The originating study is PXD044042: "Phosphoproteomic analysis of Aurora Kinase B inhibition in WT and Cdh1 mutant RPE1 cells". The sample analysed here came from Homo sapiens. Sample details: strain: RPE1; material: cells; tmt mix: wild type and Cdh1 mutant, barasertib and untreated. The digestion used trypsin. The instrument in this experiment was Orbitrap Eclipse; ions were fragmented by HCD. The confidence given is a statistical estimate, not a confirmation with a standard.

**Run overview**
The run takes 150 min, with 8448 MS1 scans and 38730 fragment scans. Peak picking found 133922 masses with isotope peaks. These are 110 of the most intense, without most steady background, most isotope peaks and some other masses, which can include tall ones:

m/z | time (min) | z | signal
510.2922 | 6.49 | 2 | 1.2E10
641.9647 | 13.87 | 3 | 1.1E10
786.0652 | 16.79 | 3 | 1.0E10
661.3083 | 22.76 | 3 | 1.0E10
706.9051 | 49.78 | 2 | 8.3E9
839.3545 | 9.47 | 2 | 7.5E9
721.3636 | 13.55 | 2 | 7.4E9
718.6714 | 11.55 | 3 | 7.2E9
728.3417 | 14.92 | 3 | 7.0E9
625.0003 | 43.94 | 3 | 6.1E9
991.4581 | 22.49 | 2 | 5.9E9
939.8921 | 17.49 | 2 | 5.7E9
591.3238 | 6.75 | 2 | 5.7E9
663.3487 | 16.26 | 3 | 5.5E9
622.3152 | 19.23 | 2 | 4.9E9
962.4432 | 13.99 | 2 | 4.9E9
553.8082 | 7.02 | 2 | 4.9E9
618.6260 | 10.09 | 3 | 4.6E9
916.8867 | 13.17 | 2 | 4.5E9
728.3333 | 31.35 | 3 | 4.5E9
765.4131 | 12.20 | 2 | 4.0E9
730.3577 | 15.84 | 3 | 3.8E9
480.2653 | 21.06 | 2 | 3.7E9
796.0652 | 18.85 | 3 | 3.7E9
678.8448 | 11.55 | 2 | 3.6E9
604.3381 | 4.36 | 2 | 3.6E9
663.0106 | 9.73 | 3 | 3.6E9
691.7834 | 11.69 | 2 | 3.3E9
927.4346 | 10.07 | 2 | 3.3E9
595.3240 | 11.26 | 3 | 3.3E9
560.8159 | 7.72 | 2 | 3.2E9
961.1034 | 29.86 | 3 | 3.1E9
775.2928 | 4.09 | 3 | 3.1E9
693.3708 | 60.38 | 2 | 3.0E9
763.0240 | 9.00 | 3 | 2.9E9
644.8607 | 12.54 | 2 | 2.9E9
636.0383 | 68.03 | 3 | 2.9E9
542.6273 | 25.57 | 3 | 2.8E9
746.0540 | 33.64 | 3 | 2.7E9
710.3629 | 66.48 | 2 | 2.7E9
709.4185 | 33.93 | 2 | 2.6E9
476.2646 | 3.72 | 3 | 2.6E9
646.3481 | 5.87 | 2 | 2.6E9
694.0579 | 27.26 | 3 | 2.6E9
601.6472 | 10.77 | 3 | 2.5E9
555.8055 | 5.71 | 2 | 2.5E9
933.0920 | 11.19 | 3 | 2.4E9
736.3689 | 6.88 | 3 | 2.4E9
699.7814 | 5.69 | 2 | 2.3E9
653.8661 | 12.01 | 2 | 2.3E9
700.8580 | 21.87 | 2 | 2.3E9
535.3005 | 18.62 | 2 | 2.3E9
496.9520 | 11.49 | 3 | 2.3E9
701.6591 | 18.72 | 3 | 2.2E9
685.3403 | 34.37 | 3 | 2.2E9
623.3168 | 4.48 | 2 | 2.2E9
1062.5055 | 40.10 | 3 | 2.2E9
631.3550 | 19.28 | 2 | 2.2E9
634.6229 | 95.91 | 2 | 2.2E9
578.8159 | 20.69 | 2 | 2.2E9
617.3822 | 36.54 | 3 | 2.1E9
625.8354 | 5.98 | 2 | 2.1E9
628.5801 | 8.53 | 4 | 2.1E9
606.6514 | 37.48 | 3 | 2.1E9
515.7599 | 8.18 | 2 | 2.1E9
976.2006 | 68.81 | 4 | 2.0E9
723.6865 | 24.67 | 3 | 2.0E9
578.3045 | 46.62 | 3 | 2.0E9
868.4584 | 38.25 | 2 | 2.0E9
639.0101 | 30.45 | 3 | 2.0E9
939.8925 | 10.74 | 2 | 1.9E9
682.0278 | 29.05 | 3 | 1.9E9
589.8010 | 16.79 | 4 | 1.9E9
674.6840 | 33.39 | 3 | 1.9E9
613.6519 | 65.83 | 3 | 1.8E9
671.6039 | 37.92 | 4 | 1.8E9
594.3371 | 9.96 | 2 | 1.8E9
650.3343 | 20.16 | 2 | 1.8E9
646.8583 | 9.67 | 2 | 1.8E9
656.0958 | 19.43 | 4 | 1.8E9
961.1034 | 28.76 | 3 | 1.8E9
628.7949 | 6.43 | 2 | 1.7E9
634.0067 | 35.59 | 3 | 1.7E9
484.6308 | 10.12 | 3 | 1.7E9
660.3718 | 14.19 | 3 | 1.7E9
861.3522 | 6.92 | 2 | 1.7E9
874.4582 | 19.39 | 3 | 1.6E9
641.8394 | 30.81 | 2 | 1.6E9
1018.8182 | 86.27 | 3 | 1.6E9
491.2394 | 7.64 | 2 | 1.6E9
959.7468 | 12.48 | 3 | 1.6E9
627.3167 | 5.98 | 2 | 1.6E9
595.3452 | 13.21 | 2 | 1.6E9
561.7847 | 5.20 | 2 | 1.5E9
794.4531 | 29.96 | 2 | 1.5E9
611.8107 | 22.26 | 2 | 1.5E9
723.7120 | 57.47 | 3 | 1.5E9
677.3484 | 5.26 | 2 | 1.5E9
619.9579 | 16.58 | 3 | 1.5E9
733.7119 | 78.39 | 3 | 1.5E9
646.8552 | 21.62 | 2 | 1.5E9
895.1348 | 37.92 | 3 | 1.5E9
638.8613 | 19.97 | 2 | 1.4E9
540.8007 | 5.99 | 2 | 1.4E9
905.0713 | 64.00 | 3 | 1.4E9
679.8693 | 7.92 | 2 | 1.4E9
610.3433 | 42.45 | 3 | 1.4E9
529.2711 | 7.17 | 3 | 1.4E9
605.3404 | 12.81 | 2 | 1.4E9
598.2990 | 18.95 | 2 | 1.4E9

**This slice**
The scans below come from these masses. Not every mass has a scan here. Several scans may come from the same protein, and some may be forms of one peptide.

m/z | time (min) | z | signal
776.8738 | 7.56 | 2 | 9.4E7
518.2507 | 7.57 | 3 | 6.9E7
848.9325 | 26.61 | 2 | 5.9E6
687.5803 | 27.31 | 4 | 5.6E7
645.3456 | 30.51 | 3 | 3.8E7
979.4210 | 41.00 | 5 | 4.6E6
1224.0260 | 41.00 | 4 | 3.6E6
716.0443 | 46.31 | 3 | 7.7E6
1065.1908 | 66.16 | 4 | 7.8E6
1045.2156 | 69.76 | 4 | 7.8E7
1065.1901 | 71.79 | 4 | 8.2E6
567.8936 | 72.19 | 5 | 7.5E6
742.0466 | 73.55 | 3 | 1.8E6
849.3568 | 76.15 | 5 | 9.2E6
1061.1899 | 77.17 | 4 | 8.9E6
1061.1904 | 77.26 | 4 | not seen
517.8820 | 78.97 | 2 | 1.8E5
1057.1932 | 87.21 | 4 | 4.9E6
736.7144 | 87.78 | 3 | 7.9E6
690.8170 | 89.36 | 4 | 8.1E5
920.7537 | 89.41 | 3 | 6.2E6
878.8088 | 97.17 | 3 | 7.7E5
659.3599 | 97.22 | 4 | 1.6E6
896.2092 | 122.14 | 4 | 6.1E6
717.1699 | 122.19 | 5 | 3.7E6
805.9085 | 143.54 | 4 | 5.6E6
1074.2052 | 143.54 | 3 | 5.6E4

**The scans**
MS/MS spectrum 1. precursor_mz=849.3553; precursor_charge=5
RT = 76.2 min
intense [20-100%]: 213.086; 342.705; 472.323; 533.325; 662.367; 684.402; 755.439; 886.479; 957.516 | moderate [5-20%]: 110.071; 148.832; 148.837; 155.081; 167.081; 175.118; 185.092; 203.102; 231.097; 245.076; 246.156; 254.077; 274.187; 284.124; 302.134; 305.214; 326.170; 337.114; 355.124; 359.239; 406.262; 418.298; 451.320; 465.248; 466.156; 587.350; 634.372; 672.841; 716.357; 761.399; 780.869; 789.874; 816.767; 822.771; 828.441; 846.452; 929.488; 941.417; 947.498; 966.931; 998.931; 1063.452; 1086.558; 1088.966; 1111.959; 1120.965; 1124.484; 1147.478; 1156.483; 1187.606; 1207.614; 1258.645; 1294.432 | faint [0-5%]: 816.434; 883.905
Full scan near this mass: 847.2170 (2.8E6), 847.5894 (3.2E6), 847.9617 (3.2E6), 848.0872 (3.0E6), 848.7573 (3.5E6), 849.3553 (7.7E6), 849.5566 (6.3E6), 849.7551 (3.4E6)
Peaks accounted for: immonium H = 110.07 | int(PS-H2O) = 167.08 | y1 = 175.12 | int(PS) = 185.09 | int(TE-CO) = 203.10 | int(PD) = 213.09 | int(TE) = 231.10 | int(DE) = 245.08 | y2 = 246.16 | int(APD) = 284.12 | int(TEA) = 302.13 | whole tag = 305.21 | int(PDI) = 326.17 | y6^2 = 342.71 | y3 = 359.24 | b1 = 418.30 | y4 = 472.32 | b2 = 533.33 | y5 = 587.35 | a3 = 634.37 | b3 = 662.37 | b9^2 = 672.84 | y6 = 684.40 | b10^2 = 716.36 | y7 = 755.44 | b11-H2O^2 = 780.87 | b11^2 = 789.87 | b5-H2O = 828.44 | b5 = 846.45 | b13^2 = 883.91 | y8 = 886.48 | b6-H2O = 929.49 | b14^2 = 941.42 | b6 = 947.50 | y9 = 957.52 | b15^2 = 998.93 | b16^2 = 1063.45 | y10 = 1086.56 | b17-H2O^2 = 1111.96 | b17^2 = 1120.97 | b18-H2O^2 = 1147.48 | b18^2 = 1156.48 | y11 = 1187.61 | b8 = 1207.61 | y12 = 1258.65
Shortlist:
1. (+304.21)-IDEPSTPYHSM(+15.99)MGDDEDAC(+57.02)S(+79.97)DTEATEAMAPDILAR picked at isotope +1 (tentative, 45%)
2. (+304.21)-IDEPSTPYHSM(+15.99)MGDDEDAC(+57.02)SDT(+79.97)EATEAMAPDILAR picked at isotope +1 (tentative, 45%)
3. (+304.21)-IDEPSTPYHSMM(+15.99)GDDEDAC(+57.02)S(+79.97)DTEATEAMAPDILAR picked at isotope +1 (doubtful, 5%)
Same sequence; the site is what is uncertain.

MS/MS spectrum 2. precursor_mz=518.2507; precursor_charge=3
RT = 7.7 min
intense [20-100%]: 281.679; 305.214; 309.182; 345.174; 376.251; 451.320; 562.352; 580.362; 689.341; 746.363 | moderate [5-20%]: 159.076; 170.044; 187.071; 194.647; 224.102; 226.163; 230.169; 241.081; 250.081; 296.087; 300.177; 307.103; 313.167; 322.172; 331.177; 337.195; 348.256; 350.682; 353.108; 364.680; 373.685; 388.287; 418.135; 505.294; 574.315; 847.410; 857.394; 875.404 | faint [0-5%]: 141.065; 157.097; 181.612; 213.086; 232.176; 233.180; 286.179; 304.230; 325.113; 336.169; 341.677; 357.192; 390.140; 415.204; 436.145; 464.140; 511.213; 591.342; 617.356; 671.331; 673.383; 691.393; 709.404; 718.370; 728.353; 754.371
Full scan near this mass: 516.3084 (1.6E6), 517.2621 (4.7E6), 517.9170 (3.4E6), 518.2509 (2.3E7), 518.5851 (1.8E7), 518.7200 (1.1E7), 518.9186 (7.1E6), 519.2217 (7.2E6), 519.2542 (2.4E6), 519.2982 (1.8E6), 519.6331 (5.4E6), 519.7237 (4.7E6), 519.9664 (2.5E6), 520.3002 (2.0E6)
Peaks accounted for: int(GE-CO) = 159.08 | int(GE) = 187.07 | y1^2 = 226.16 | y2-H2O^2 = 281.68 | whole tag = 305.21 | a1 = 348.26 | b1 = 376.25 | y1 = 451.32 | b2 = 505.29 | y2-H2O = 562.35 | b3-H3PO4 = 574.32 | y2 = 580.36 | b4-H3PO4 = 689.34 | y3-H2O = 691.39 | y3 = 709.40 | b5-H3PO4 = 746.36 | b6-H3PO4 = 875.40
Shortlist:
1. (+304.21)-AES(+79.97)DGEEK(+304.21) (confident, 99%)

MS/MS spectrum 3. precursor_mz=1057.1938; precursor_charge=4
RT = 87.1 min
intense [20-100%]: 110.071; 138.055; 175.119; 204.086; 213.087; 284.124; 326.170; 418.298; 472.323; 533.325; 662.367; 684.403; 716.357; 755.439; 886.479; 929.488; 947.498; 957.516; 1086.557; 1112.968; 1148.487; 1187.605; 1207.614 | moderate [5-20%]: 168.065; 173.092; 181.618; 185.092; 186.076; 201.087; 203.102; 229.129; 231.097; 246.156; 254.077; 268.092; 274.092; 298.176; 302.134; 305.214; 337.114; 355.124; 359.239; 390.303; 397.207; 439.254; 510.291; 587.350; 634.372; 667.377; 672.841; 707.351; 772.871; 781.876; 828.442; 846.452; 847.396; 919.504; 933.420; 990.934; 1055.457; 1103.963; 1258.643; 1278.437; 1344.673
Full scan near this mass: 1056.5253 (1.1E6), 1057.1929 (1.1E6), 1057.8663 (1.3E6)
Peaks accounted for: immonium H = 110.07 | int(AT) = 173.09 | y1 = 175.12 | int(PS) = 185.09 | int(EA) = 201.09 | int(TE-CO) = 203.10 | int(PD) = 213.09 | y2-NH3 = 229.13 | int(TE) = 231.10 | y2 = 246.16 | int(APD) = 284.12 | int(TEA) = 302.13 | whole tag = 305.21 | int(PDI) = 326.17 | y3 = 359.24 | a1 = 390.30 | int(APDI) = 397.21 | b1 = 418.30 | int(PDIL) = 439.25 | y4 = 472.32 | int(PDILA) = 510.29 | b2 = 533.33 | y5 = 587.35 | a3 = 634.37 | b3 = 662.37 | y6-NH3 = 667.38 | b9^2 = 672.84 | y6 = 684.40 | b10-H2O^2 = 707.35 | b10^2 = 716.36 | y7 = 755.44 | b11-H2O^2 = 772.87 | b11^2 = 781.88 | b5-H2O = 828.44 | b5 = 846.45 | b12^2 = 847.40 | y8 = 886.48 | a6 = 919.50 | b6-H2O = 929.49 | b14^2 = 933.42 | b6 = 947.50 | y9 = 957.52 | b15^2 = 990.93 | b16^2 = 1055.46 | y10 = 1086.56 | b17-H2O^2 = 1103.96 | b17^2 = 1112.97 | b18^2 = 1148.49 | y11 = 1187.61 | b8 = 1207.61 | y12 = 1258.64 | b9 = 1344.67
Shortlist:
1. (+304.21)-IDEPSTPYHSMMGDDEDAC(+57.02)S(+79.97)DTEATEAMAPDILAR (tentative, 50%)
2. (+304.21)-IDEPSTPYHSMMGDDEDAC(+57.02)SDT(+79.97)EATEAMAPDILAR (tentative, 45%)
Same sequence; the site is what is uncertain.

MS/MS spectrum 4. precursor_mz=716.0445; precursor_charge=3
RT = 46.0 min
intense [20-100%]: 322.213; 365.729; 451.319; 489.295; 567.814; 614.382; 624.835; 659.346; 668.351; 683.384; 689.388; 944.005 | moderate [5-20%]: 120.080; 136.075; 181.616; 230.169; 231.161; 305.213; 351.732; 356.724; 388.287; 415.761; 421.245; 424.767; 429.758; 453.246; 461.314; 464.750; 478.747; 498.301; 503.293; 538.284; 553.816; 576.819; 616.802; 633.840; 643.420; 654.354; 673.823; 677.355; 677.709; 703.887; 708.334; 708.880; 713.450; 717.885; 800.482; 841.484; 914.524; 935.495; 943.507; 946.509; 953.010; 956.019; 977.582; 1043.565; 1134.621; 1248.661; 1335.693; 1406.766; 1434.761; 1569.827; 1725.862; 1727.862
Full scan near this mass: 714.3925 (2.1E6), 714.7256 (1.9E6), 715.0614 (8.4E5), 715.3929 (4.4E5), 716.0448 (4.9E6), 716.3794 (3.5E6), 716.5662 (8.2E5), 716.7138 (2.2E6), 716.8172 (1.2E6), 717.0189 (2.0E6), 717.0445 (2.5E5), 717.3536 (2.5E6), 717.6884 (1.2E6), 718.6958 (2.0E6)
Peaks accounted for: immonium F = 120.08 | immonium Y = 136.08 | b1^2 = 231.16 | whole tag = 305.21 | b3-H3PO4^2 = 322.21 | b4-H3PO4^2 = 365.73 | b5-H3PO4^2 = 429.76 | y1 = 451.32 | b1 = 461.31 | b5^2 = 478.75 | b6-H3PO4^2 = 503.29 | b7-H3PO4^2 = 567.81 | y2 = 614.38 | b7^2 = 616.80 | b8-H3PO4^2 = 624.84 | b3-H3PO4 = 643.42 | b9-H3PO4^2 = 668.35 | b8^2 = 673.82 | p-H3PO4^3 = 683.38 | b9-H2O^2 = 708.33 | y3 = 713.45 | b10-H3PO4^2 = 717.89 | y4 = 800.48 | y5 = 914.52 | y6 = 1043.57 | b7-H3PO4 = 1134.62 | b8-H3PO4 = 1248.66 | b9-H3PO4 = 1335.69 | b10-H3PO4 = 1434.76
Shortlist:
1. (+304.21)-RLS(+79.97)SQFENSVYK(+304.21) (fairly confident, 95%)

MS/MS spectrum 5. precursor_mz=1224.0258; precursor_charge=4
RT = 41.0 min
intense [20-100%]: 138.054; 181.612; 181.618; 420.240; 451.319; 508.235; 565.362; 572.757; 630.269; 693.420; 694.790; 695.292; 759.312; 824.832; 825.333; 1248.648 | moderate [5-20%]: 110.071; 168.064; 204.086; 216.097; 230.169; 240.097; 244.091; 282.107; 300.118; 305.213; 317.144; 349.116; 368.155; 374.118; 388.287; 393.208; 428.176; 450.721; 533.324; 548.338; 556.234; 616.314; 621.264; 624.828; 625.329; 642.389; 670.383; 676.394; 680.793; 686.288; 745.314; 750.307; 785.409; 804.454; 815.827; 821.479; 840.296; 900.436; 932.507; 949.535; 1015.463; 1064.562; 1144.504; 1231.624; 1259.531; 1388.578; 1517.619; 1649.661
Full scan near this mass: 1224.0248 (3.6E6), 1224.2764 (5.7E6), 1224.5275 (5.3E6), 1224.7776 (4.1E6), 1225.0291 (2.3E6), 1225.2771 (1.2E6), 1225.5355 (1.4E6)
Peaks accounted for: immonium H = 110.07 | int(NT) = 216.10 | int(DQ) = 244.09 | int(PSD-H2O) = 282.11 | int(PSD) = 300.12 | whole tag = 305.21 | int(SM(+15.99)N) = 349.12 | int(EDE) = 374.12 | b4^2 = 393.21 | b1 = 420.24 | int(PSDQ) = 428.18 | b5^2 = 450.72 | y1 = 451.32 | b6^2 = 508.24 | b2 = 533.32 | y2-NH3 = 548.34 | int(PSDQQ) = 556.23 | y2 = 565.36 | b7^2 = 572.76 | y8-NH3^2 = 616.31 | b8-H2O^2 = 621.26 | y8^2 = 624.83 | y8^2 M+1 = 625.33 | b8^2 = 630.27 | a3 = 642.39 | b3 = 670.38 | y3-NH3 = 676.39 | y3 = 693.42 | b9^2 = 694.79 | b9^2 M+1 = 695.29 | b10-H2O^2 = 750.31 | b10^2 = 759.31 | b4 = 785.41 | y4-NH3 = 804.45 | b11-H2O^2 = 815.83 | y4 = 821.48 | b11^2 = 824.83 | b11^2 M+1 = 825.33 | b5 = 900.44 | y5-NH3 = 932.51 | y5 = 949.54 | b6 = 1015.46 | y6 = 1064.56 | b7 = 1144.50 | y8-NH3 = 1231.62 | y8 = 1248.65 | b8 = 1259.53 | b9 = 1388.58 | b10 = 1517.62
Shortlist:
1. (+304.21)-DLHDDDEDEEMLETADGESM(+15.99)NTEESNQGSTPSDQQQNK(+304.21) (fairly confident, 85%)
2. other (doubtful, 15%)

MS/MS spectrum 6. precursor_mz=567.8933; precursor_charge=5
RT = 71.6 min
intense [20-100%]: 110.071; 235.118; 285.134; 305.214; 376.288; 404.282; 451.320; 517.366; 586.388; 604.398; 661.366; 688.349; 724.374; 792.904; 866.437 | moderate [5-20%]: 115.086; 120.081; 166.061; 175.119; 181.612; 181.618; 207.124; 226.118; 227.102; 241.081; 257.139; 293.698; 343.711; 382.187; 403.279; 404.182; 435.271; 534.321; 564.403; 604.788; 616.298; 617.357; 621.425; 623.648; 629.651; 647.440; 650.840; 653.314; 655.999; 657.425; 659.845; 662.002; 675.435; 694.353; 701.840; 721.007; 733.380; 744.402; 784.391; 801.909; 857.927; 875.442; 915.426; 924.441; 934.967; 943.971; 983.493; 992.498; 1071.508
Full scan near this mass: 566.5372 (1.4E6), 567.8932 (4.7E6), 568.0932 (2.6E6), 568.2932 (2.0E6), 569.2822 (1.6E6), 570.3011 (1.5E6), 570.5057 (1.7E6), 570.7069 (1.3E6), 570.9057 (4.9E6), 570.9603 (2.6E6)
Peaks accounted for: immonium H = 110.07 | immonium F = 120.08 | y1 = 175.12 | int(PH-CO) = 207.12 | int(PE) = 227.10 | int(PH) = 235.12 | int(HF-CO) = 257.14 | int(HF) = 285.13 | whole tag = 305.21 | a1 = 376.29 | int(PHF) = 382.19 | b1 = 404.28 | y3 = 435.27 | b2 = 517.37 | b3-H2O = 586.39 | b3 = 604.40 | int(PPHFH) = 616.30 | a4 = 647.44 | y11-H3PO4^2 = 650.84 | b4-H2O = 657.43 | y5 = 661.37 | b4 = 675.44 | y17^3 = 721.01 | y12-H3PO4^2 = 724.37 | y6-H3PO4 = 744.40 | y13-H3PO4^2 = 792.90 | y14-H3PO4^2 = 866.44 | y14^2 = 915.43 | y15-H3PO4^2 = 934.97 | y16-H3PO4^2 = 983.49
Shortlist:
1. (+304.21)-VLSAPPHFHFGQTNRT(+79.97)PEFLR (fairly confident, 90%)
2. (+304.21)-VLSAPPHFHFGQT(+79.97)NRTPEFLR (doubtful, 5%)
Same sequence; the site is what is uncertain.

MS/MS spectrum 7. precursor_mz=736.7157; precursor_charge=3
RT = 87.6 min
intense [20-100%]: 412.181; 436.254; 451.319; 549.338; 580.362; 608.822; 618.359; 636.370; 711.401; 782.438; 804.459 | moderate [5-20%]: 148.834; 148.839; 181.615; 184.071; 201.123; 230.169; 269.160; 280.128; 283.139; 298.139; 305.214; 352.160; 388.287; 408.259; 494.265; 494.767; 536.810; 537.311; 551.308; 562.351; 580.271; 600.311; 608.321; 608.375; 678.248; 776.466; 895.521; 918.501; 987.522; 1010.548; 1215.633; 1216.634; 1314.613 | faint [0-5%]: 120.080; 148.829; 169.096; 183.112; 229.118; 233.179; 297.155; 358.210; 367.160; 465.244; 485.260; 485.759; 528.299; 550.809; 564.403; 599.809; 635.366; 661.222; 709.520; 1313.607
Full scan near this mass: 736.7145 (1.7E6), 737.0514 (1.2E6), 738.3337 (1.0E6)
Peaks accounted for: int(PA) = 169.10 | int(LS-H2O) = 183.11 | int(LS) = 201.12 | int(LD) = 229.12 | int(PAN) = 283.14 | whole tag = 305.21 | a1 = 408.26 | b1 = 436.25 | y1 = 451.32 | b2 = 549.34 | y2-H2O = 562.35 | y2 = 580.36 | a3 = 608.38 | b3-H2O = 618.36 | b3 = 636.37 | int(PANS(+79.97)LD) = 678.25 | y3 = 711.40 | a5 = 776.47 | y4 = 782.44 | b5 = 804.46 | y5 = 895.52 | b6 = 918.50 | b7-H3PO4 = 987.52 | y6 = 1010.55 | b9-H3PO4 = 1215.63 | b9-H3PO4 M+1 = 1216.63 | b9 = 1313.61 | b9 M+1 = 1314.61
Shortlist:
1. (+304.21)-MLSPANS(+79.97)LDIAMEK(+304.21) (confident, 99%)

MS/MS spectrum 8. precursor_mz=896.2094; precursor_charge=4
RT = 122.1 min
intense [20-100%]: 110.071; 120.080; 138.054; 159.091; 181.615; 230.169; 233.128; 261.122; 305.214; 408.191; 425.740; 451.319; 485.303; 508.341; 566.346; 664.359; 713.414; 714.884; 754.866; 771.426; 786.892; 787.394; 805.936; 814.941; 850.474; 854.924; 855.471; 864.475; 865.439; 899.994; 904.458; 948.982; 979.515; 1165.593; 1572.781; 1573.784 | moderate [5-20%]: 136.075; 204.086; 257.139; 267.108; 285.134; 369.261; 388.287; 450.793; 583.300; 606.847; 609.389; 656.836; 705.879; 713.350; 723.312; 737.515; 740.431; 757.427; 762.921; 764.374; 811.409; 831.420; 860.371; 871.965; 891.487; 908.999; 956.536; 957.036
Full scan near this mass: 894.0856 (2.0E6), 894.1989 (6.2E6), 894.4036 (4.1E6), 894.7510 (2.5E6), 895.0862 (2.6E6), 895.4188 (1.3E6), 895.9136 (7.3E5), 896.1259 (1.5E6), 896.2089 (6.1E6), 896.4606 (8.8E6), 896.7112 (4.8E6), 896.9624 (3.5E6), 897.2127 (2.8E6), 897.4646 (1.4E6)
Peaks accounted for: immonium H = 110.07 | immonium F = 120.08 | immonium Y = 136.08 | immonium W = 159.09 | int(PY-CO) = 233.13 | int(HF-CO) = 257.14 | int(PY) = 261.12 | int(EH) = 267.11 | int(HF) = 285.13 | whole tag = 305.21 | b1^2 = 369.26 | int(PYF) = 408.19 | y4^2 = 425.74 | b2^2 = 450.79 | y1 = 451.32 | b3-H3PO4^2 = 485.30 | y2 = 566.35 | y6^2 = 583.30 | b5-H3PO4^2 = 606.85 | y7^2 = 656.84 | b6-H3PO4^2 = 664.36 | b6^2 = 713.35 | y3 = 713.41 | b7-H3PO4^2 = 714.88 | int(PYFWE) = 723.31 | b1 = 737.52 | b7-H2O^2 = 754.87 | b8-H3PO4^2 = 771.43 | y9^2 = 786.89 | y9^2 M+1 = 787.39 | b8-H2O^2 = 811.41 | b9-H3PO4^2 = 814.94 | y4 = 850.47 | b9-H2O^2 = 854.92 | int(PYFWEH) = 860.37 | b10-H3PO4^2 = 864.48 | b11-H3PO4^2 = 899.99 | b10-H2O^2 = 904.46 | b11^2 = 948.98 | b12-H3PO4^2 = 956.54 | b12-H3PO4^2 M+1 = 957.04 | y5 = 979.52 | y6 = 1165.59 | y9 = 1572.78 | y9 M+1 = 1573.78
Shortlist:
1. (+304.21)-K(+304.21)YS(+79.97)NEDTLSVALPYFWEHFDK(+304.21) (confident, 99%)

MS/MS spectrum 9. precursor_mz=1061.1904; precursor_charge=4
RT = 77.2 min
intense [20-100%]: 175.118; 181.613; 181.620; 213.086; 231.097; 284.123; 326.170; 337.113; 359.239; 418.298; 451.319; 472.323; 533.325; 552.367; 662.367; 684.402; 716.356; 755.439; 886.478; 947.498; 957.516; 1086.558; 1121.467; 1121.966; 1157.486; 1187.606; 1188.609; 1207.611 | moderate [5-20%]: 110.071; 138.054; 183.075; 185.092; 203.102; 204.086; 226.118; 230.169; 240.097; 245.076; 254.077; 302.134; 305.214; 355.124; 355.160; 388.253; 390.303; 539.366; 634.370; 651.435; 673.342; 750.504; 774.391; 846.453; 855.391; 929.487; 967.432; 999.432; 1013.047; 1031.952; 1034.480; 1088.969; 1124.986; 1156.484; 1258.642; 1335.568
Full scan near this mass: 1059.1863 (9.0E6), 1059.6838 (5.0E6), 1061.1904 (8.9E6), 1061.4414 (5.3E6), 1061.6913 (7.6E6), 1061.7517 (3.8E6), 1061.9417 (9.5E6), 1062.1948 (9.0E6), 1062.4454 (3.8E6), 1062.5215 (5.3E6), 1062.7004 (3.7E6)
Peaks accounted for: immonium H = 110.07 | y1 = 175.12 | int(PS) = 185.09 | int(TE-CO) = 203.10 | int(PD) = 213.09 | int(TE) = 231.10 | int(DE) = 245.08 | int(APD) = 284.12 | int(TEA) = 302.13 | whole tag = 305.21 | int(PDI) = 326.17 | y3 = 359.24 | a1 = 390.30 | b1 = 418.30 | y4 = 472.32 | b2 = 533.33 | a3 = 634.37 | b3 = 662.37 | y6 = 684.40 | b10^2 = 716.36 | y7 = 755.44 | b5 = 846.45 | b12^2 = 855.39 | y8 = 886.48 | b6-H2O = 929.49 | b6 = 947.50 | y9 = 957.52 | y10 = 1086.56 | b18^2 = 1156.48 | y11 = 1187.61 | y11 M+1 = 1188.61 | b8 = 1207.61 | y12 = 1258.64
Shortlist:
1. (+304.21)-IDEPSTPYHSM(+15.99)MGDDEDAC(+57.02)S(+79.97)DTEATEAMAPDILAR (doubtful, 35%)
2. (+304.21)-IDEPSTPYHSMM(+15.99)GDDEDAC(+57.02)S(+79.97)DTEATEAMAPDILAR (doubtful, 35%)
3. (+304.21)-IDEPSTPYHSM(+15.99)MGDDEDAC(+57.02)SDT(+79.97)EATEAMAPDILAR (doubtful, 30%)
Same sequence; the site is what is uncertain.

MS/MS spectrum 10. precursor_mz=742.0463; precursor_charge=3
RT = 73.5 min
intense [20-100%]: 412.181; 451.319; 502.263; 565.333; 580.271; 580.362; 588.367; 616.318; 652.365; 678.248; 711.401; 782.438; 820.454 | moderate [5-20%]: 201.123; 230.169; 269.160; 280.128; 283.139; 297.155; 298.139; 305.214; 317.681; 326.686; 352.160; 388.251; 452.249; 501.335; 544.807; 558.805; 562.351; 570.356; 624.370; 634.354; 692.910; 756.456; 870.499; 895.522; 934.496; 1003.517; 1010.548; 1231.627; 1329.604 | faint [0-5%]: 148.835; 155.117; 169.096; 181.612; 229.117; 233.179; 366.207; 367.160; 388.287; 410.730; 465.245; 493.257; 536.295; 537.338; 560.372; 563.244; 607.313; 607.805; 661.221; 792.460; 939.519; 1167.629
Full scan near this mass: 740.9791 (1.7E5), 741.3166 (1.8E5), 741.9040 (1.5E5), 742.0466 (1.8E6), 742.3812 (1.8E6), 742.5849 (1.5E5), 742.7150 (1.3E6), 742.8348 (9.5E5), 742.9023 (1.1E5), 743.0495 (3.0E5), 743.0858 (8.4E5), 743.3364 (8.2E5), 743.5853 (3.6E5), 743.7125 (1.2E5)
Relative to scan 7, this peptide measures about 15.99 Da heavier. Recurring here: that scan's y1, y2, y3, y4, y5 and y6. Shifted by that mass: that scan's b1 to 452.25, b2 to 565.33, b3 to 652.37, b5 to 820.45, b6 to 934.50.
Peaks accounted for: int(PA) = 169.10 | int(LS) = 201.12 | int(LD) = 229.12 | int(PAN) = 283.14 | whole tag = 305.21 | y1 = 451.32 | b1 = 452.25 | b2-CH4SO = 501.34 | a2 = 537.34 | y2-H2O = 562.35 | b2 = 565.33 | y2 = 580.36 | b3-CH4SO = 588.37 | a3 = 624.37 | b3-H2O = 634.35 | b3 = 652.37 | int(PANS(+79.97)LD) = 678.25 | y3 = 711.40 | b5-CH4SO = 756.46 | y4 = 782.44 | a5 = 792.46 | b5 = 820.45 | b6-CH4SO = 870.50 | y5 = 895.52 | b6 = 934.50 | b7-H3PO4 = 1003.52 | y6 = 1010.55 | b9-H3PO4 = 1231.63 | b9 = 1329.60
Shortlist:
1. (+304.21)-M(+15.99)LSPANS(+79.97)LDIAMEK(+304.21) (confident, 99%)

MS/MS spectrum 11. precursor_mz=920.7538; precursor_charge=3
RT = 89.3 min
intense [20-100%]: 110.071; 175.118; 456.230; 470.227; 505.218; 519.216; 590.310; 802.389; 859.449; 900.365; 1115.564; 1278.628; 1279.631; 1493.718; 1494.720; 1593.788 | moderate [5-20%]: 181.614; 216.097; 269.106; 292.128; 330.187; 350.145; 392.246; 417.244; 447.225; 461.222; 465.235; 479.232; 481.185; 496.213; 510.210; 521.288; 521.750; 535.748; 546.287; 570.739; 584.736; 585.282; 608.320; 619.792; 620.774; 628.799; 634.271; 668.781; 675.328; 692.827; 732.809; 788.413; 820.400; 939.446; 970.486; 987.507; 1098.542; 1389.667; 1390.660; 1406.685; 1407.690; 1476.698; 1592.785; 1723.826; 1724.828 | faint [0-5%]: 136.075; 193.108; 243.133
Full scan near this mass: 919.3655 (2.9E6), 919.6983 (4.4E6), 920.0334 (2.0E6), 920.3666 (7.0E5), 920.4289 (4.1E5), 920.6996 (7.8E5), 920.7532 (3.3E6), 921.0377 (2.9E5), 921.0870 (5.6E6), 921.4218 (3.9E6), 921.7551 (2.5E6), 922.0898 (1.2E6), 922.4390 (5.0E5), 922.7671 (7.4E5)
Peaks accounted for: immonium H = 110.07 | immonium Y = 136.08 | y1 = 175.12 | int(SQ) = 216.10 | int(LE) = 243.13 | int(HM) = 269.11 | int(QY) = 292.13 | int(PDH) = 350.15 | b1 = 392.25 | y3 = 417.24 | b6-H3PO4^2 = 470.23 | int(PDHM) = 481.19 | b6-H2O^2 = 510.21 | b6^2 = 519.22 | b2 = 521.29 | b7-H3PO4^2 = 535.75 | y4 = 546.29 | b7^2 = 584.74 | b8-H3PO4^2 = 585.28 | b3-H3PO4 = 590.31 | b9-H3PO4^2 = 628.80 | b8^2 = 634.27 | b9-H2O^2 = 668.78 | y5 = 675.33 | b10-H3PO4^2 = 692.83 | b10-H2O^2 = 732.81 | y6 = 788.41 | b5-H3PO4 = 802.39 | y7 = 859.45 | b5 = 900.37 | b6-H3PO4 = 939.45 | y8-NH3 = 970.49 | y8 = 987.51 | y9-NH3 = 1098.54 | y9 = 1115.56 | y10 = 1278.63 | y10 M+1 = 1279.63 | y11-NH3 = 1389.67 | y11-NH3 M+1 = 1390.66 | y11 = 1406.69 | y11 M+1 = 1407.69 | y12-NH3 = 1476.70 | y12 = 1493.72 | y12 M+1 = 1494.72 | y13 = 1592.79 | y14 = 1723.83
Shortlist:
1. (+304.21)-SES(+79.97)PDHMVSQYQQALEEIER (confident, 99%)

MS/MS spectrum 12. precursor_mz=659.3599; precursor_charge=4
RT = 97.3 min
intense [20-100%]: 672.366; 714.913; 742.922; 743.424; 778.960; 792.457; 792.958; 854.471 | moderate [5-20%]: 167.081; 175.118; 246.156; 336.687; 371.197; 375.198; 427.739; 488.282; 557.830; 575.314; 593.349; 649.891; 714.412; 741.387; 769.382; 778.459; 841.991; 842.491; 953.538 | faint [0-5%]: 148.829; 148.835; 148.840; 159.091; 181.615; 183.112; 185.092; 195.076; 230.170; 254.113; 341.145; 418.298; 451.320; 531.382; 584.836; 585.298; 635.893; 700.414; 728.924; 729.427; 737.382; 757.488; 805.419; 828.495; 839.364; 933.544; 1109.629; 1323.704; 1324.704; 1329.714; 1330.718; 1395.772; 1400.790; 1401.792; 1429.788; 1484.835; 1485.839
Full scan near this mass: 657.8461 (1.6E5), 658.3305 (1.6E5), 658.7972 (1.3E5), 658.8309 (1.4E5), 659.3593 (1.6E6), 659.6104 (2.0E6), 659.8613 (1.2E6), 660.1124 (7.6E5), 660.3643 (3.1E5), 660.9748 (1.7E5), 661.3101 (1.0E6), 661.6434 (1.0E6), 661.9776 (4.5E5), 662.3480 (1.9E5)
Peaks accounted for: int(PS-H2O) = 167.08 | y1 = 175.12 | int(PS) = 185.09 | y2 = 246.16 | y6^2 = 336.69 | int(PQD) = 341.15 | y7-H3PO4^2 = 371.20 | y3 = 375.20 | b1 = 418.30 | y8-H3PO4^2 = 427.74 | y4 = 488.28 | b2 = 531.38 | b7^2 = 557.83 | y5 = 575.31 | b8-NH3^2 = 584.84 | b8^2 = 593.35 | b9^2 = 649.89 | y6 = 672.37 | b10^2 = 714.41 | b10^2 M+1 = 714.91 | y7-H3PO4 = 741.39 | b11^2 = 742.92 | b11^2 M+1 = 743.42 | b4-NH3 = 757.49 | b12^2 = 792.46 | b12^2 M+1 = 792.96 | y7 = 839.36 | b13^2 = 841.99 | b13^2 M+1 = 842.49 | y8-H3PO4 = 854.47 | y9-H3PO4 = 953.54 | y11-H3PO4 = 1109.63 | b11 = 1484.84 | b11 M+1 = 1485.84
Shortlist:
1. (+304.21)-LLSRPQDALEGVVLS(+79.97)PSLEAR (confident, 99%)

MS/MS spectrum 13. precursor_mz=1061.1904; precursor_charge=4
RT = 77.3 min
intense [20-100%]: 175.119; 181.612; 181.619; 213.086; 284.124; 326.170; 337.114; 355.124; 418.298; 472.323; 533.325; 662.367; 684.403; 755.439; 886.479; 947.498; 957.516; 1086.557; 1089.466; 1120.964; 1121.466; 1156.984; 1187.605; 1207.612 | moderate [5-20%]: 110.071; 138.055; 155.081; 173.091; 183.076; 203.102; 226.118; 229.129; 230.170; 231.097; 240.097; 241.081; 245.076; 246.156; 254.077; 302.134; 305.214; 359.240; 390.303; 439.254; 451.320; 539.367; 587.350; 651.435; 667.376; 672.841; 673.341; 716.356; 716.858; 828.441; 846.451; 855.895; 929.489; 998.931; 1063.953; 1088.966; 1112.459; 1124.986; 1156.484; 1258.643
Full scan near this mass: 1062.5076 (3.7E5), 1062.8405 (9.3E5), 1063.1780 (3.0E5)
Peaks accounted for: immonium H = 110.07 | int(AT-H2O) = 155.08 | int(AT) = 173.09 | y1 = 175.12 | int(TE-CO) = 203.10 | int(PD) = 213.09 | y2-NH3 = 229.13 | int(TE) = 231.10 | int(DE) = 245.08 | y2 = 246.16 | int(APD) = 284.12 | int(TEA) = 302.13 | whole tag = 305.21 | int(PDI) = 326.17 | y3 = 359.24 | a1 = 390.30 | b1 = 418.30 | int(PDIL) = 439.25 | y4 = 472.32 | b2 = 533.33 | y5 = 587.35 | b3 = 662.37 | y6-NH3 = 667.38 | b9^2 = 672.84 | b9^2 M+1 = 673.34 | y6 = 684.40 | b10^2 = 716.36 | b10^2 M+1 = 716.86 | y7 = 755.44 | b5-H2O = 828.44 | b5 = 846.45 | y8 = 886.48 | b6-H2O = 929.49 | b6 = 947.50 | y9 = 957.52 | b15^2 = 998.93 | y10 = 1086.56 | b17^2 = 1120.96 | b17^2 M+1 = 1121.47 | b18^2 = 1156.48 | b18^2 M+1 = 1156.98 | y11 = 1187.61 | b8 = 1207.61 | y12 = 1258.64
Shortlist:
1. (+304.21)-IDEPSTPYHSMM(+15.99)GDDEDAC(+57.02)S(+79.97)DTEATEAMAPDILAR (doubtful, 35%)
2. (+304.21)-IDEPSTPYHSM(+15.99)MGDDEDAC(+57.02)S(+79.97)DTEATEAMAPDILAR (doubtful, 35%)
3. (+304.21)-IDEPSTPYHSM(+15.99)MGDDEDAC(+57.02)SDT(+79.97)EATEAMAPDILAR (doubtful, 30%)
Same sequence; the site is what is uncertain.

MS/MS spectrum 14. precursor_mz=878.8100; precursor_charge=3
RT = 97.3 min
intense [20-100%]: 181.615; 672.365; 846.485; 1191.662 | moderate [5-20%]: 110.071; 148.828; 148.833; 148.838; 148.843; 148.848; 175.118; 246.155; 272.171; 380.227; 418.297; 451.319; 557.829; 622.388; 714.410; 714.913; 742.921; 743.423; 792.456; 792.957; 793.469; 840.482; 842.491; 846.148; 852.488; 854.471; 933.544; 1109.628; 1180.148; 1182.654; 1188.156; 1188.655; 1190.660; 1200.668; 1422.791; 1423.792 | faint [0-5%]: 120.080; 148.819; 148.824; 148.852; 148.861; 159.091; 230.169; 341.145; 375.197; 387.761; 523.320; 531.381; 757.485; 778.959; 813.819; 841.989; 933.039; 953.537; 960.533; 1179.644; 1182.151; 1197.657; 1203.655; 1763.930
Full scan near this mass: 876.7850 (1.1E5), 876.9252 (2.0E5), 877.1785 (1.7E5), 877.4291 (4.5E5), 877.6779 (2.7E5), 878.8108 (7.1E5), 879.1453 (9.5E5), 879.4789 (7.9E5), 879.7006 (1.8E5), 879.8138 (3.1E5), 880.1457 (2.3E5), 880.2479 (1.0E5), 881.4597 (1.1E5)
Same neutral mass as scan 12, in a different charge state and at about the same time. The peaks in common include scan 12's b10^2, b11^2, b12^2, b13^2, y1, y2, y3 and y6.
Peaks accounted for: y1 = 175.12 | y2 = 246.16 | int(PQD) = 341.15 | y3 = 375.20 | b4^2 = 387.76 | b1 = 418.30 | b2 = 531.38 | b7^2 = 557.83 | y6 = 672.37 | b10^2 = 714.41 | b11^2 = 742.92 | b11^2 M+1 = 743.42 | b4-NH3 = 757.49 | b12^2 = 792.46 | b13^2 = 841.99 | p-H3PO4^3 = 846.15 | y8-H3PO4 = 854.47 | b15-H3PO4^2 = 933.04 | y9-H3PO4 = 953.54 | y11-H3PO4 = 1109.63 | y14-H3PO4 = 1422.79 | y14-H3PO4 M+1 = 1423.79
Shortlist:
1. (+304.21)-LLSRPQDALEGVVLS(+79.97)PSLEAR (confident, 99%)

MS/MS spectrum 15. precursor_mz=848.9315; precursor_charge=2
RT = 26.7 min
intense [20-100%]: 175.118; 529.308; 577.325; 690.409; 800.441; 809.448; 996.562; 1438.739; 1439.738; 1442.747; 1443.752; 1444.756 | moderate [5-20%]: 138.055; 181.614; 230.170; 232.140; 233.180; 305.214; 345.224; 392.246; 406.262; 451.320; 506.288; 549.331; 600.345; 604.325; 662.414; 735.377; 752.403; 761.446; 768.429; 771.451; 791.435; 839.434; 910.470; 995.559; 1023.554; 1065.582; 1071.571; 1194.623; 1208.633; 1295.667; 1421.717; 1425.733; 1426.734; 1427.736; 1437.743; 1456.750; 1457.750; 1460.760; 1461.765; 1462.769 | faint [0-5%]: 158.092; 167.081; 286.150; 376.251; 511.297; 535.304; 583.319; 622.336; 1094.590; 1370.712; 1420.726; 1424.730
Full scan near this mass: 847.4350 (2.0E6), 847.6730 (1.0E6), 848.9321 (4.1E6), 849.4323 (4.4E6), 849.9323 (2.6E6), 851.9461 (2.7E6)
Peaks accounted for: y1-NH3 = 158.09 | y1 = 175.12 | y2-NH3 = 286.15 | whole tag = 305.21 | b1 = 406.26 | b2 = 535.30 | y5-NH3 = 583.32 | y5 = 600.35 | b3-H3PO4 = 604.33 | y9 = 995.56
Shortlist:
1. (+304.21)-TES(+79.97)PQGLPTVQR (fairly confident, 90%)

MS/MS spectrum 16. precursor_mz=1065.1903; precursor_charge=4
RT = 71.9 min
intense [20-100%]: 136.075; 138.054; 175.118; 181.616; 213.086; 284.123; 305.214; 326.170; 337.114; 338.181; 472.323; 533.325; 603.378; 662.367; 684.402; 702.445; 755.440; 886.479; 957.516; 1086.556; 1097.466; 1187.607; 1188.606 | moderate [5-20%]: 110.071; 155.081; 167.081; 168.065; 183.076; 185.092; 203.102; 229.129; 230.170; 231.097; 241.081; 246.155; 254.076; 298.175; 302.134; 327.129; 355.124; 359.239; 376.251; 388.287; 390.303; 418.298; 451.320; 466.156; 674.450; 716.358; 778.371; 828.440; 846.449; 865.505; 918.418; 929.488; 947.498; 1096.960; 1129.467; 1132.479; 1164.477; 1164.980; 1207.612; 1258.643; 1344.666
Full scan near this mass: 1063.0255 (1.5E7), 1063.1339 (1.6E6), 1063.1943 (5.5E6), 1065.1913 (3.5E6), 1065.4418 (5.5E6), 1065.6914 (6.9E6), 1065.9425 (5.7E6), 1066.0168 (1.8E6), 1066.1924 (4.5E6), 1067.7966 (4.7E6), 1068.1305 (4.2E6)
Peaks accounted for: immonium H = 110.07 | immonium Y = 136.08 | int(PS-H2O) = 167.08 | y1 = 175.12 | int(PS) = 185.09 | int(TE-CO) = 203.10 | int(PD) = 213.09 | y2-NH3 = 229.13 | int(TE) = 231.10 | y2 = 246.16 | int(APD) = 284.12 | int(TEA) = 302.13 | whole tag = 305.21 | int(PDI) = 326.17 | y3 = 359.24 | a1 = 390.30 | b1 = 418.30 | y4 = 472.32 | b2 = 533.33 | b3 = 662.37 | y6 = 684.40 | b10^2 = 716.36 | y7 = 755.44 | b5-H2O = 828.44 | b5 = 846.45 | y8 = 886.48 | b6-H2O = 929.49 | b6 = 947.50 | y9 = 957.52 | y10 = 1086.56 | b18^2 = 1164.48 | b18^2 M+1 = 1164.98 | y11 = 1187.61 | y11 M+1 = 1188.61 | b8 = 1207.61 | y12 = 1258.64 | b9 = 1344.67
Shortlist:
1. (+304.21)-IDEPSTPYHSM(+15.99)M(+15.99)GDDEDAC(+57.02)S(+79.97)DTEATEAMAPDILAR (tentative, 50%)
2. (+304.21)-IDEPSTPYHSM(+15.99)M(+15.99)GDDEDAC(+57.02)SDT(+79.97)EATEAMAPDILAR (doubtful, 35%)
3. (+304.21)-IDEPSTPYHS(+79.97)M(+15.99)M(+15.99)GDDEDAC(+57.02)SDTEATEAMAPDILAR (doubtful, 10%)
Same sequence; the site is what is uncertain.

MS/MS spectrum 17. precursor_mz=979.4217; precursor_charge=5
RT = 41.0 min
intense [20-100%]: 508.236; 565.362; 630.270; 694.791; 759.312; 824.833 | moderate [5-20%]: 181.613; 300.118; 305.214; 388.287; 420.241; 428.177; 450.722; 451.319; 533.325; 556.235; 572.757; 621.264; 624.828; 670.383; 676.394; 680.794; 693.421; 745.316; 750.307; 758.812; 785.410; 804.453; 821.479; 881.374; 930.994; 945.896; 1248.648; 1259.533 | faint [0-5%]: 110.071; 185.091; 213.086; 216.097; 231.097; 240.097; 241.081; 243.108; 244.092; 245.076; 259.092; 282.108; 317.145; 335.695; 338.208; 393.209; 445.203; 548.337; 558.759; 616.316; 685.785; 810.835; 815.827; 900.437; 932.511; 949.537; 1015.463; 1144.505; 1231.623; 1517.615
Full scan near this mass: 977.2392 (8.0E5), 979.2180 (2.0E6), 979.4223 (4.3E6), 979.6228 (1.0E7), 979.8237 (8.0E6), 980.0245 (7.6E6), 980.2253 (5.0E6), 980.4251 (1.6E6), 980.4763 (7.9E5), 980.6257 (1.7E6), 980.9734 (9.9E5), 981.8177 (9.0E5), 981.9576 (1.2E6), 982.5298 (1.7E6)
The same neutral mass as scan 5, in a different charge state and at about the same time. Recurring here: that scan's b11^2, y1, y2, y3, y4, y5, y8 and y8^2.
Peaks accounted for: immonium H = 110.07 | int(PS) = 185.09 | int(ET-H2O) = 213.09 | int(NT) = 216.10 | int(ET) = 231.10 | int(EE-H2O) = 241.08 | int(NQ) = 243.11 | int(DQ) = 244.09 | int(DE) = 245.08 | int(EE) = 259.09 | int(PSD-H2O) = 282.11 | int(PSD) = 300.12 | whole tag = 305.21 | b3^2 = 335.70 | b4^2 = 393.21 | b1 = 420.24 | int(PSDQ) = 428.18 | b5^2 = 450.72 | y1 = 451.32 | b6^2 = 508.24 | b2 = 533.33 | y2-NH3 = 548.34 | int(PSDQQ) = 556.24 | y2 = 565.36 | b7^2 = 572.76 | y8-NH3^2 = 616.32 | b8-H2O^2 = 621.26 | y8^2 = 624.83 | b8^2 = 630.27 | b3 = 670.38 | y3-NH3 = 676.39 | b9-H2O^2 = 685.79 | y3 = 693.42 | b9^2 = 694.79 | b10-H2O^2 = 750.31 | b10^2 = 759.31 | b4 = 785.41 | y4-NH3 = 804.45 | b11-H2O^2 = 815.83 | y4 = 821.48 | b11^2 = 824.83 | b12^2 = 881.37 | b5 = 900.44 | y5-NH3 = 932.51 | b13^2 = 945.90 | y5 = 949.54 | b6 = 1015.46 | b7 = 1144.51 | y8-NH3 = 1231.62 | y8 = 1248.65 | b8 = 1259.53 | b10 = 1517.62
Shortlist:
1. (+304.21)-DLHDDDEDEEMLETADGESM(+15.99)NTEESNQGSTPSDQQQNK(+304.21) (confident, 99%)

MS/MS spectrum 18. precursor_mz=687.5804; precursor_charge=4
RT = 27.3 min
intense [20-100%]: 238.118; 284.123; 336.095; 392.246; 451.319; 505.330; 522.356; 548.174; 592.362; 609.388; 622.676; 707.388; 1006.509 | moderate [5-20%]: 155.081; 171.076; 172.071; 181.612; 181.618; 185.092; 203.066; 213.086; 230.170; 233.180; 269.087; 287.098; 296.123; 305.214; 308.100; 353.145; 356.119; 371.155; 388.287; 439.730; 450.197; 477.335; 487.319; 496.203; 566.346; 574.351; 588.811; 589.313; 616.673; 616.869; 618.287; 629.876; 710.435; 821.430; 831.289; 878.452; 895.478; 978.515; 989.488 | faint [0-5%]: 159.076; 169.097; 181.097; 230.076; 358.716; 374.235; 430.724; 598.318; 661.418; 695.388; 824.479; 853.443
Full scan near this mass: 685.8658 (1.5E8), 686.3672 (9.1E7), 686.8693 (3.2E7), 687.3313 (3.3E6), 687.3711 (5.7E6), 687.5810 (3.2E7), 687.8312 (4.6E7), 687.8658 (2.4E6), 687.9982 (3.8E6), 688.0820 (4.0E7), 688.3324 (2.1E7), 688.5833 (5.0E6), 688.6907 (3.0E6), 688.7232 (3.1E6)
Peaks accounted for: int(PG) = 155.08 | int(GT) = 159.08 | int(PA) = 169.10 | int(NG) = 172.07 | int(PD-CO) = 185.09 | int(SD) = 203.07 | int(PD) = 213.09 | int(DN) = 230.08 | int(DPA) = 284.12 | int(DNG) = 287.10 | whole tag = 305.21 | int(GTPD) = 371.16 | b1 = 392.25 | y1 = 451.32 | a2 = 477.34 | b2-H2O = 487.32 | int(PDPAD) = 496.20 | b2 = 505.33 | y2 = 522.36 | b3-H2O = 574.35 | y10-H3PO4^2 = 588.81 | y10-H3PO4^2 M+1 = 589.31 | b3 = 592.36 | y3 = 609.39 | b4 = 707.39 | y4 = 710.44 | b5 = 821.43 | y6 = 824.48 | b6 = 878.45 | a7 = 978.52 | b7-NH3 = 989.49 | b7 = 1006.51
Shortlist:
1. (+304.21)-SLSDNGQPGTPDPADS(+79.97)GGTSAK(+304.21) (tentative, 55%)
2. (+304.21)-SLSDNGQPGT(+79.97)PDPADSGGTSAK(+304.21) (tentative, 45%)
Same sequence; the site is what is uncertain.

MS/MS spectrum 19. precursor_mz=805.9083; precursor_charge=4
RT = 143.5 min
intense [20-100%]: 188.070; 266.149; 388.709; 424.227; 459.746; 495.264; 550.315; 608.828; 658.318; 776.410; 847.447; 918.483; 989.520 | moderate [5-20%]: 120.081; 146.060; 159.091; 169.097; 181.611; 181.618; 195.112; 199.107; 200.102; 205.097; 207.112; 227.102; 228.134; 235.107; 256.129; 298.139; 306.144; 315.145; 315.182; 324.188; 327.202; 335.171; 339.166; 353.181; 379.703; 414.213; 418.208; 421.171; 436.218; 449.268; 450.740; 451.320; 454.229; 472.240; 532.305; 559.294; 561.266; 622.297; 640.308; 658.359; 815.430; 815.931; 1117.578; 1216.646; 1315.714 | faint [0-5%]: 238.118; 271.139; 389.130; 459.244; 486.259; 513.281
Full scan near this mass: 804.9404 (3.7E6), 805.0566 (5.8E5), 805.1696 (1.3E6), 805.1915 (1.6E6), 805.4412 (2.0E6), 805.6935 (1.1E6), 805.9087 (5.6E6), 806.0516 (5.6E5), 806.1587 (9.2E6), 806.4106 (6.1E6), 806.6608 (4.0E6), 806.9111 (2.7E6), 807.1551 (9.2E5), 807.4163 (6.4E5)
Peaks accounted for: immonium F = 120.08 | immonium W = 159.09 | y1 = 205.10 | int(PAS-H2O) = 238.12 | int(PAS) = 256.13 | int(PPA) = 266.15 | int(AAQ) = 271.14 | int(PEA) = 298.14 | y2 = 306.14 | int(QVV) = 327.20 | int(PPAS) = 353.18 | int(ADSD) = 389.13 | int(VQW) = 414.21 | int(SFAD) = 421.17 | b2 = 449.27 | int(PPAST) = 454.23 | int(VVQW) = 513.28 | b3-H2O = 532.31 | b3 = 550.32 | y5 = 561.27 | y6-H2O = 640.31 | y6 = 658.32 | b5 = 776.41 | b6 = 847.45 | b7 = 918.48 | b8 = 989.52 | b9 = 1117.58 | b10 = 1216.65 | b11 = 1315.71
Shortlist:
1. (+304.21)-GSTPEAAAQVVQWVSFADSDIVPPASTW (fairly confident, 90%)

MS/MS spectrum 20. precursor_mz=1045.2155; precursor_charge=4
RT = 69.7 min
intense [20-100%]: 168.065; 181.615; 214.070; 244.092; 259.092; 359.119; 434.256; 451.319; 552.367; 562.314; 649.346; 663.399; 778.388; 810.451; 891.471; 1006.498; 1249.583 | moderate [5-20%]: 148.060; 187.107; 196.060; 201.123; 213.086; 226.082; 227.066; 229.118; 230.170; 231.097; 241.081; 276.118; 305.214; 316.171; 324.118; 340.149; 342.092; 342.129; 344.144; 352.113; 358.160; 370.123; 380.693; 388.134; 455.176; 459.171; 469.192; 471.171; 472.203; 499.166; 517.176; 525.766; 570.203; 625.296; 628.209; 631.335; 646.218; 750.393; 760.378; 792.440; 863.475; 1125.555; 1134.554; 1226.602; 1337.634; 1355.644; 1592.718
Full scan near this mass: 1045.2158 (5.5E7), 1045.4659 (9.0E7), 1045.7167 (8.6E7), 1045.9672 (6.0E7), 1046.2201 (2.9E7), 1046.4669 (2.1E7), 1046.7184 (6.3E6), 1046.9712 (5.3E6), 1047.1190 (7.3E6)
Peaks accounted for: no assignments
Shortlist: no peptide assigned

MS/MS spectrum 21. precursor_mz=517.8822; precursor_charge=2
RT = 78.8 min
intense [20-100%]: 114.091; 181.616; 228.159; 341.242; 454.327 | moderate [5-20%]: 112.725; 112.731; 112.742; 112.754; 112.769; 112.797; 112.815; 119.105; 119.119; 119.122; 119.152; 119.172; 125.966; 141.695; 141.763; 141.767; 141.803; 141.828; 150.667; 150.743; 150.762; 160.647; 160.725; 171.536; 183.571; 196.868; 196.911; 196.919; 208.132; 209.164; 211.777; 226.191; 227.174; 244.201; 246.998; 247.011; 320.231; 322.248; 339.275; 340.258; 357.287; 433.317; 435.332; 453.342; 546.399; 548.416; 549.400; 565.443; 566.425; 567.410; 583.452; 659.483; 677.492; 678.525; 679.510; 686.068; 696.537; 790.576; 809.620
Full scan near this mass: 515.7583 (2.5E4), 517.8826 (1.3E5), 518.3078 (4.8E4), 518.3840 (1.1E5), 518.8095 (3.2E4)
Peaks accounted for: no assignments
Shortlist: none found

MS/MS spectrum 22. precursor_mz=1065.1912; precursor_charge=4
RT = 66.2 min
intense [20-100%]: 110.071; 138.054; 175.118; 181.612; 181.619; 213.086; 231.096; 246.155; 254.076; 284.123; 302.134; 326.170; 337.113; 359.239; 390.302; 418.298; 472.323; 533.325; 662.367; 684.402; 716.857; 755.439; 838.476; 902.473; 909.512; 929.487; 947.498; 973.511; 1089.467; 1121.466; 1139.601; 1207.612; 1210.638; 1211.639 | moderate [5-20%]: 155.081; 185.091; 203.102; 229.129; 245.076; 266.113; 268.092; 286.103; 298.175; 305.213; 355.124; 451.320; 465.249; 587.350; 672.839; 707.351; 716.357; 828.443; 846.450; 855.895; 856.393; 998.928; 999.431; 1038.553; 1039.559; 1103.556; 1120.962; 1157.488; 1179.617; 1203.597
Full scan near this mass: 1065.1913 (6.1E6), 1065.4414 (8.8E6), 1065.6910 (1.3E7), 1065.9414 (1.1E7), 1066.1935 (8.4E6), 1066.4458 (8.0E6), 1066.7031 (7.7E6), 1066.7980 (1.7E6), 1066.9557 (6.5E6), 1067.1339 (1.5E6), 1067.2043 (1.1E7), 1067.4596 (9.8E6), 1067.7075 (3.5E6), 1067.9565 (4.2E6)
Peaks accounted for: immonium H = 110.07 | y1 = 175.12 | int(PS) = 185.09 | int(TE-CO) = 203.10 | int(PD) = 213.09 | y2-NH3 = 229.13 | int(TE) = 231.10 | int(DE) = 245.08 | y2 = 246.16 | int(APD) = 284.12 | int(TEA) = 302.13 | whole tag = 305.21 | int(PDI) = 326.17 | y3 = 359.24 | a1 = 390.30 | b1 = 418.30 | y4 = 472.32 | b2 = 533.33 | y5 = 587.35 | b3 = 662.37 | b9^2 = 672.84 | y6 = 684.40 | b10-H2O^2 = 707.35 | b10^2 = 716.36 | b10^2 M+1 = 716.86 | y7 = 755.44 | b5-H2O = 828.44 | y8-CH4SO = 838.48 | b5 = 846.45 | y8 = 902.47 | y9-CH4SO = 909.51 | b6-H2O = 929.49 | b6 = 947.50 | y9 = 973.51 | b15^2 = 998.93 | b15^2 M+1 = 999.43 | y10-CH4SO = 1038.55 | y10-CH4SO M+1 = 1039.56 | b17^2 = 1120.96 | y11-CH4SO = 1139.60 | a8 = 1179.62 | y11 = 1203.60 | b8 = 1207.61 | y12-CH4SO = 1210.64 | y12-CH4SO M+1 = 1211.64
Shortlist:
1. (+304.21)-IDEPSTPYHSMM(+15.99)GDDEDAC(+57.02)S(+79.97)DTEATEAM(+15.99)APDILAR (tentative, 40%)
2. (+304.21)-IDEPSTPYHSM(+15.99)MGDDEDAC(+57.02)S(+79.97)DTEATEAM(+15.99)APDILAR (doubtful, 35%)
3. (+304.21)-IDEPSTPYHSM(+15.99)MGDDEDAC(+57.02)SDT(+79.97)EATEAM(+15.99)APDILAR (doubtful, 20%)
Same sequence; the site is what is uncertain.

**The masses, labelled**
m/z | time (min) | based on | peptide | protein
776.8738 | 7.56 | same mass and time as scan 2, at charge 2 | (+304.21)-AES(+79.97)DGEEK(+304.21) | UTP20
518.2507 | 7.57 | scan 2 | (+304.21)-AES(+79.97)DGEEK(+304.21) | UTP20
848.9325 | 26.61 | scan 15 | (+304.21)-TES(+79.97)PQGLPTVQR | HIVEP1
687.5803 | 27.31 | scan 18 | (+304.21)-SLSDNGQPGTPDPADS(+79.97)GGTSAK(+304.21) (site uncertain) | UTP20
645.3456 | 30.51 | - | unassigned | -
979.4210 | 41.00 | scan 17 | (+304.21)-DLHDDDEDEEMLETADGESM(+15.99)NTEESNQGSTPSDQQQNK(+304.21) | PPP1R2 (or a close relative)
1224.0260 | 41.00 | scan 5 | (+304.21)-DLHDDDEDEEMLETADGESM(+15.99)NTEESNQGSTPSDQQQNK(+304.21) | PPP1R2 (or a close relative)
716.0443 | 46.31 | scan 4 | (+304.21)-RLS(+79.97)SQFENSVYK(+304.21) | MORC3
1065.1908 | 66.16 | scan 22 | (+304.21)-IDEPSTPYHSMM(+15.99)GDDEDAC(+57.02)S(+79.97)DTEATEAM(+15.99)APDILAR (site uncertain) | PPP1R2
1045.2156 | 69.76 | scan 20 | unassigned | -
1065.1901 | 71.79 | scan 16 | (+304.21)-IDEPSTPYHSM(+15.99)M(+15.99)GDDEDAC(+57.02)S(+79.97)DTEATEAMAPDILAR (site uncertain) | PPP1R2
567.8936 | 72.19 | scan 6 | (+304.21)-VLSAPPHFHFGQTNRT(+79.97)PEFLR (site uncertain) | EEF1G
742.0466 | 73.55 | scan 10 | (+304.21)-M(+15.99)LSPANS(+79.97)LDIAMEK(+304.21) | HIVEP1
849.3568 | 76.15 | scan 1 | (+304.21)-IDEPSTPYHSM(+15.99)MGDDEDAC(+57.02)S(+79.97)DTEATEAMAPDILAR picked at isotope +1 (site uncertain) | PPP1R2
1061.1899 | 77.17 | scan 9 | (+304.21)-IDEPSTPYHSM(+15.99)MGDDEDAC(+57.02)S(+79.97)DTEATEAMAPDILAR (site uncertain) | PPP1R2
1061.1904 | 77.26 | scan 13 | (+304.21)-IDEPSTPYHSMM(+15.99)GDDEDAC(+57.02)S(+79.97)DTEATEAMAPDILAR (site uncertain) | PPP1R2
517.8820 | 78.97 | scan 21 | unassigned | -
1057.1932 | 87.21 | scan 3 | (+304.21)-IDEPSTPYHSMMGDDEDAC(+57.02)S(+79.97)DTEATEAMAPDILAR (site uncertain) | PPP1R2
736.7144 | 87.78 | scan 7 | (+304.21)-MLSPANS(+79.97)LDIAMEK(+304.21) | HIVEP1
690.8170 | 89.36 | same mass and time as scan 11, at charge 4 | (+304.21)-SES(+79.97)PDHMVSQYQQALEEIER | MORC3
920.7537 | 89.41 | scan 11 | (+304.21)-SES(+79.97)PDHMVSQYQQALEEIER | MORC3
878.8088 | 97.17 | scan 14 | (+304.21)-LLSRPQDALEGVVLS(+79.97)PSLEAR | ATAD3A
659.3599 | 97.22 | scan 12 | (+304.21)-LLSRPQDALEGVVLS(+79.97)PSLEAR | ATAD3A
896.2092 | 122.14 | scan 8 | (+304.21)-K(+304.21)YS(+79.97)NEDTLSVALPYFWEHFDK(+304.21) | EEF1G
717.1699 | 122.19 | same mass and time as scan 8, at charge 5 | (+304.21)-K(+304.21)YS(+79.97)NEDTLSVALPYFWEHFDK(+304.21) | EEF1G
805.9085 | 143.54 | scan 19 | (+304.21)-GSTPEAAAQVVQWVSFADSDIVPPASTW | EEF1G
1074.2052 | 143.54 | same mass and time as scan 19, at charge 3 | (+304.21)-GSTPEAAAQVVQWVSFADSDIVPPASTW | EEF1G

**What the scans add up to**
- Scans 1, 3, 5, 9, 13, 16, 17 and 22: 2 peptides of Protein phosphatase inhibitor 2 (PPP1R2, P41236). These scans cover residues 68-102 and 164-201 of its 205 residues. 1 of the peptides could also come from a close relative.
- Scans 2 and 18: 2 peptides of Small subunit processome component 20 homolog (UTP20, O75691). These scans cover residues 1732-1753 and 2599-2606 of its 2785 residues.
- Scans 4 and 11: 2 peptides of MORC family CW-type zinc finger protein 3 (MORC3, Q14149). These scans cover residues 558-569 and 763-782 of its 939 residues.
- Scans 6, 8 and 19: 3 peptides of Elongation factor 1-gamma (EEF1G, P26641). These scans cover residues 31-51, 86-113 and 296-316 of its 437 residues.
- Scans 7, 10 and 15: 2 peptides of Zinc finger protein 40 (HIVEP1, P15822). These scans cover residues 1747-1760 and 2597-2608 of its 2718 residues.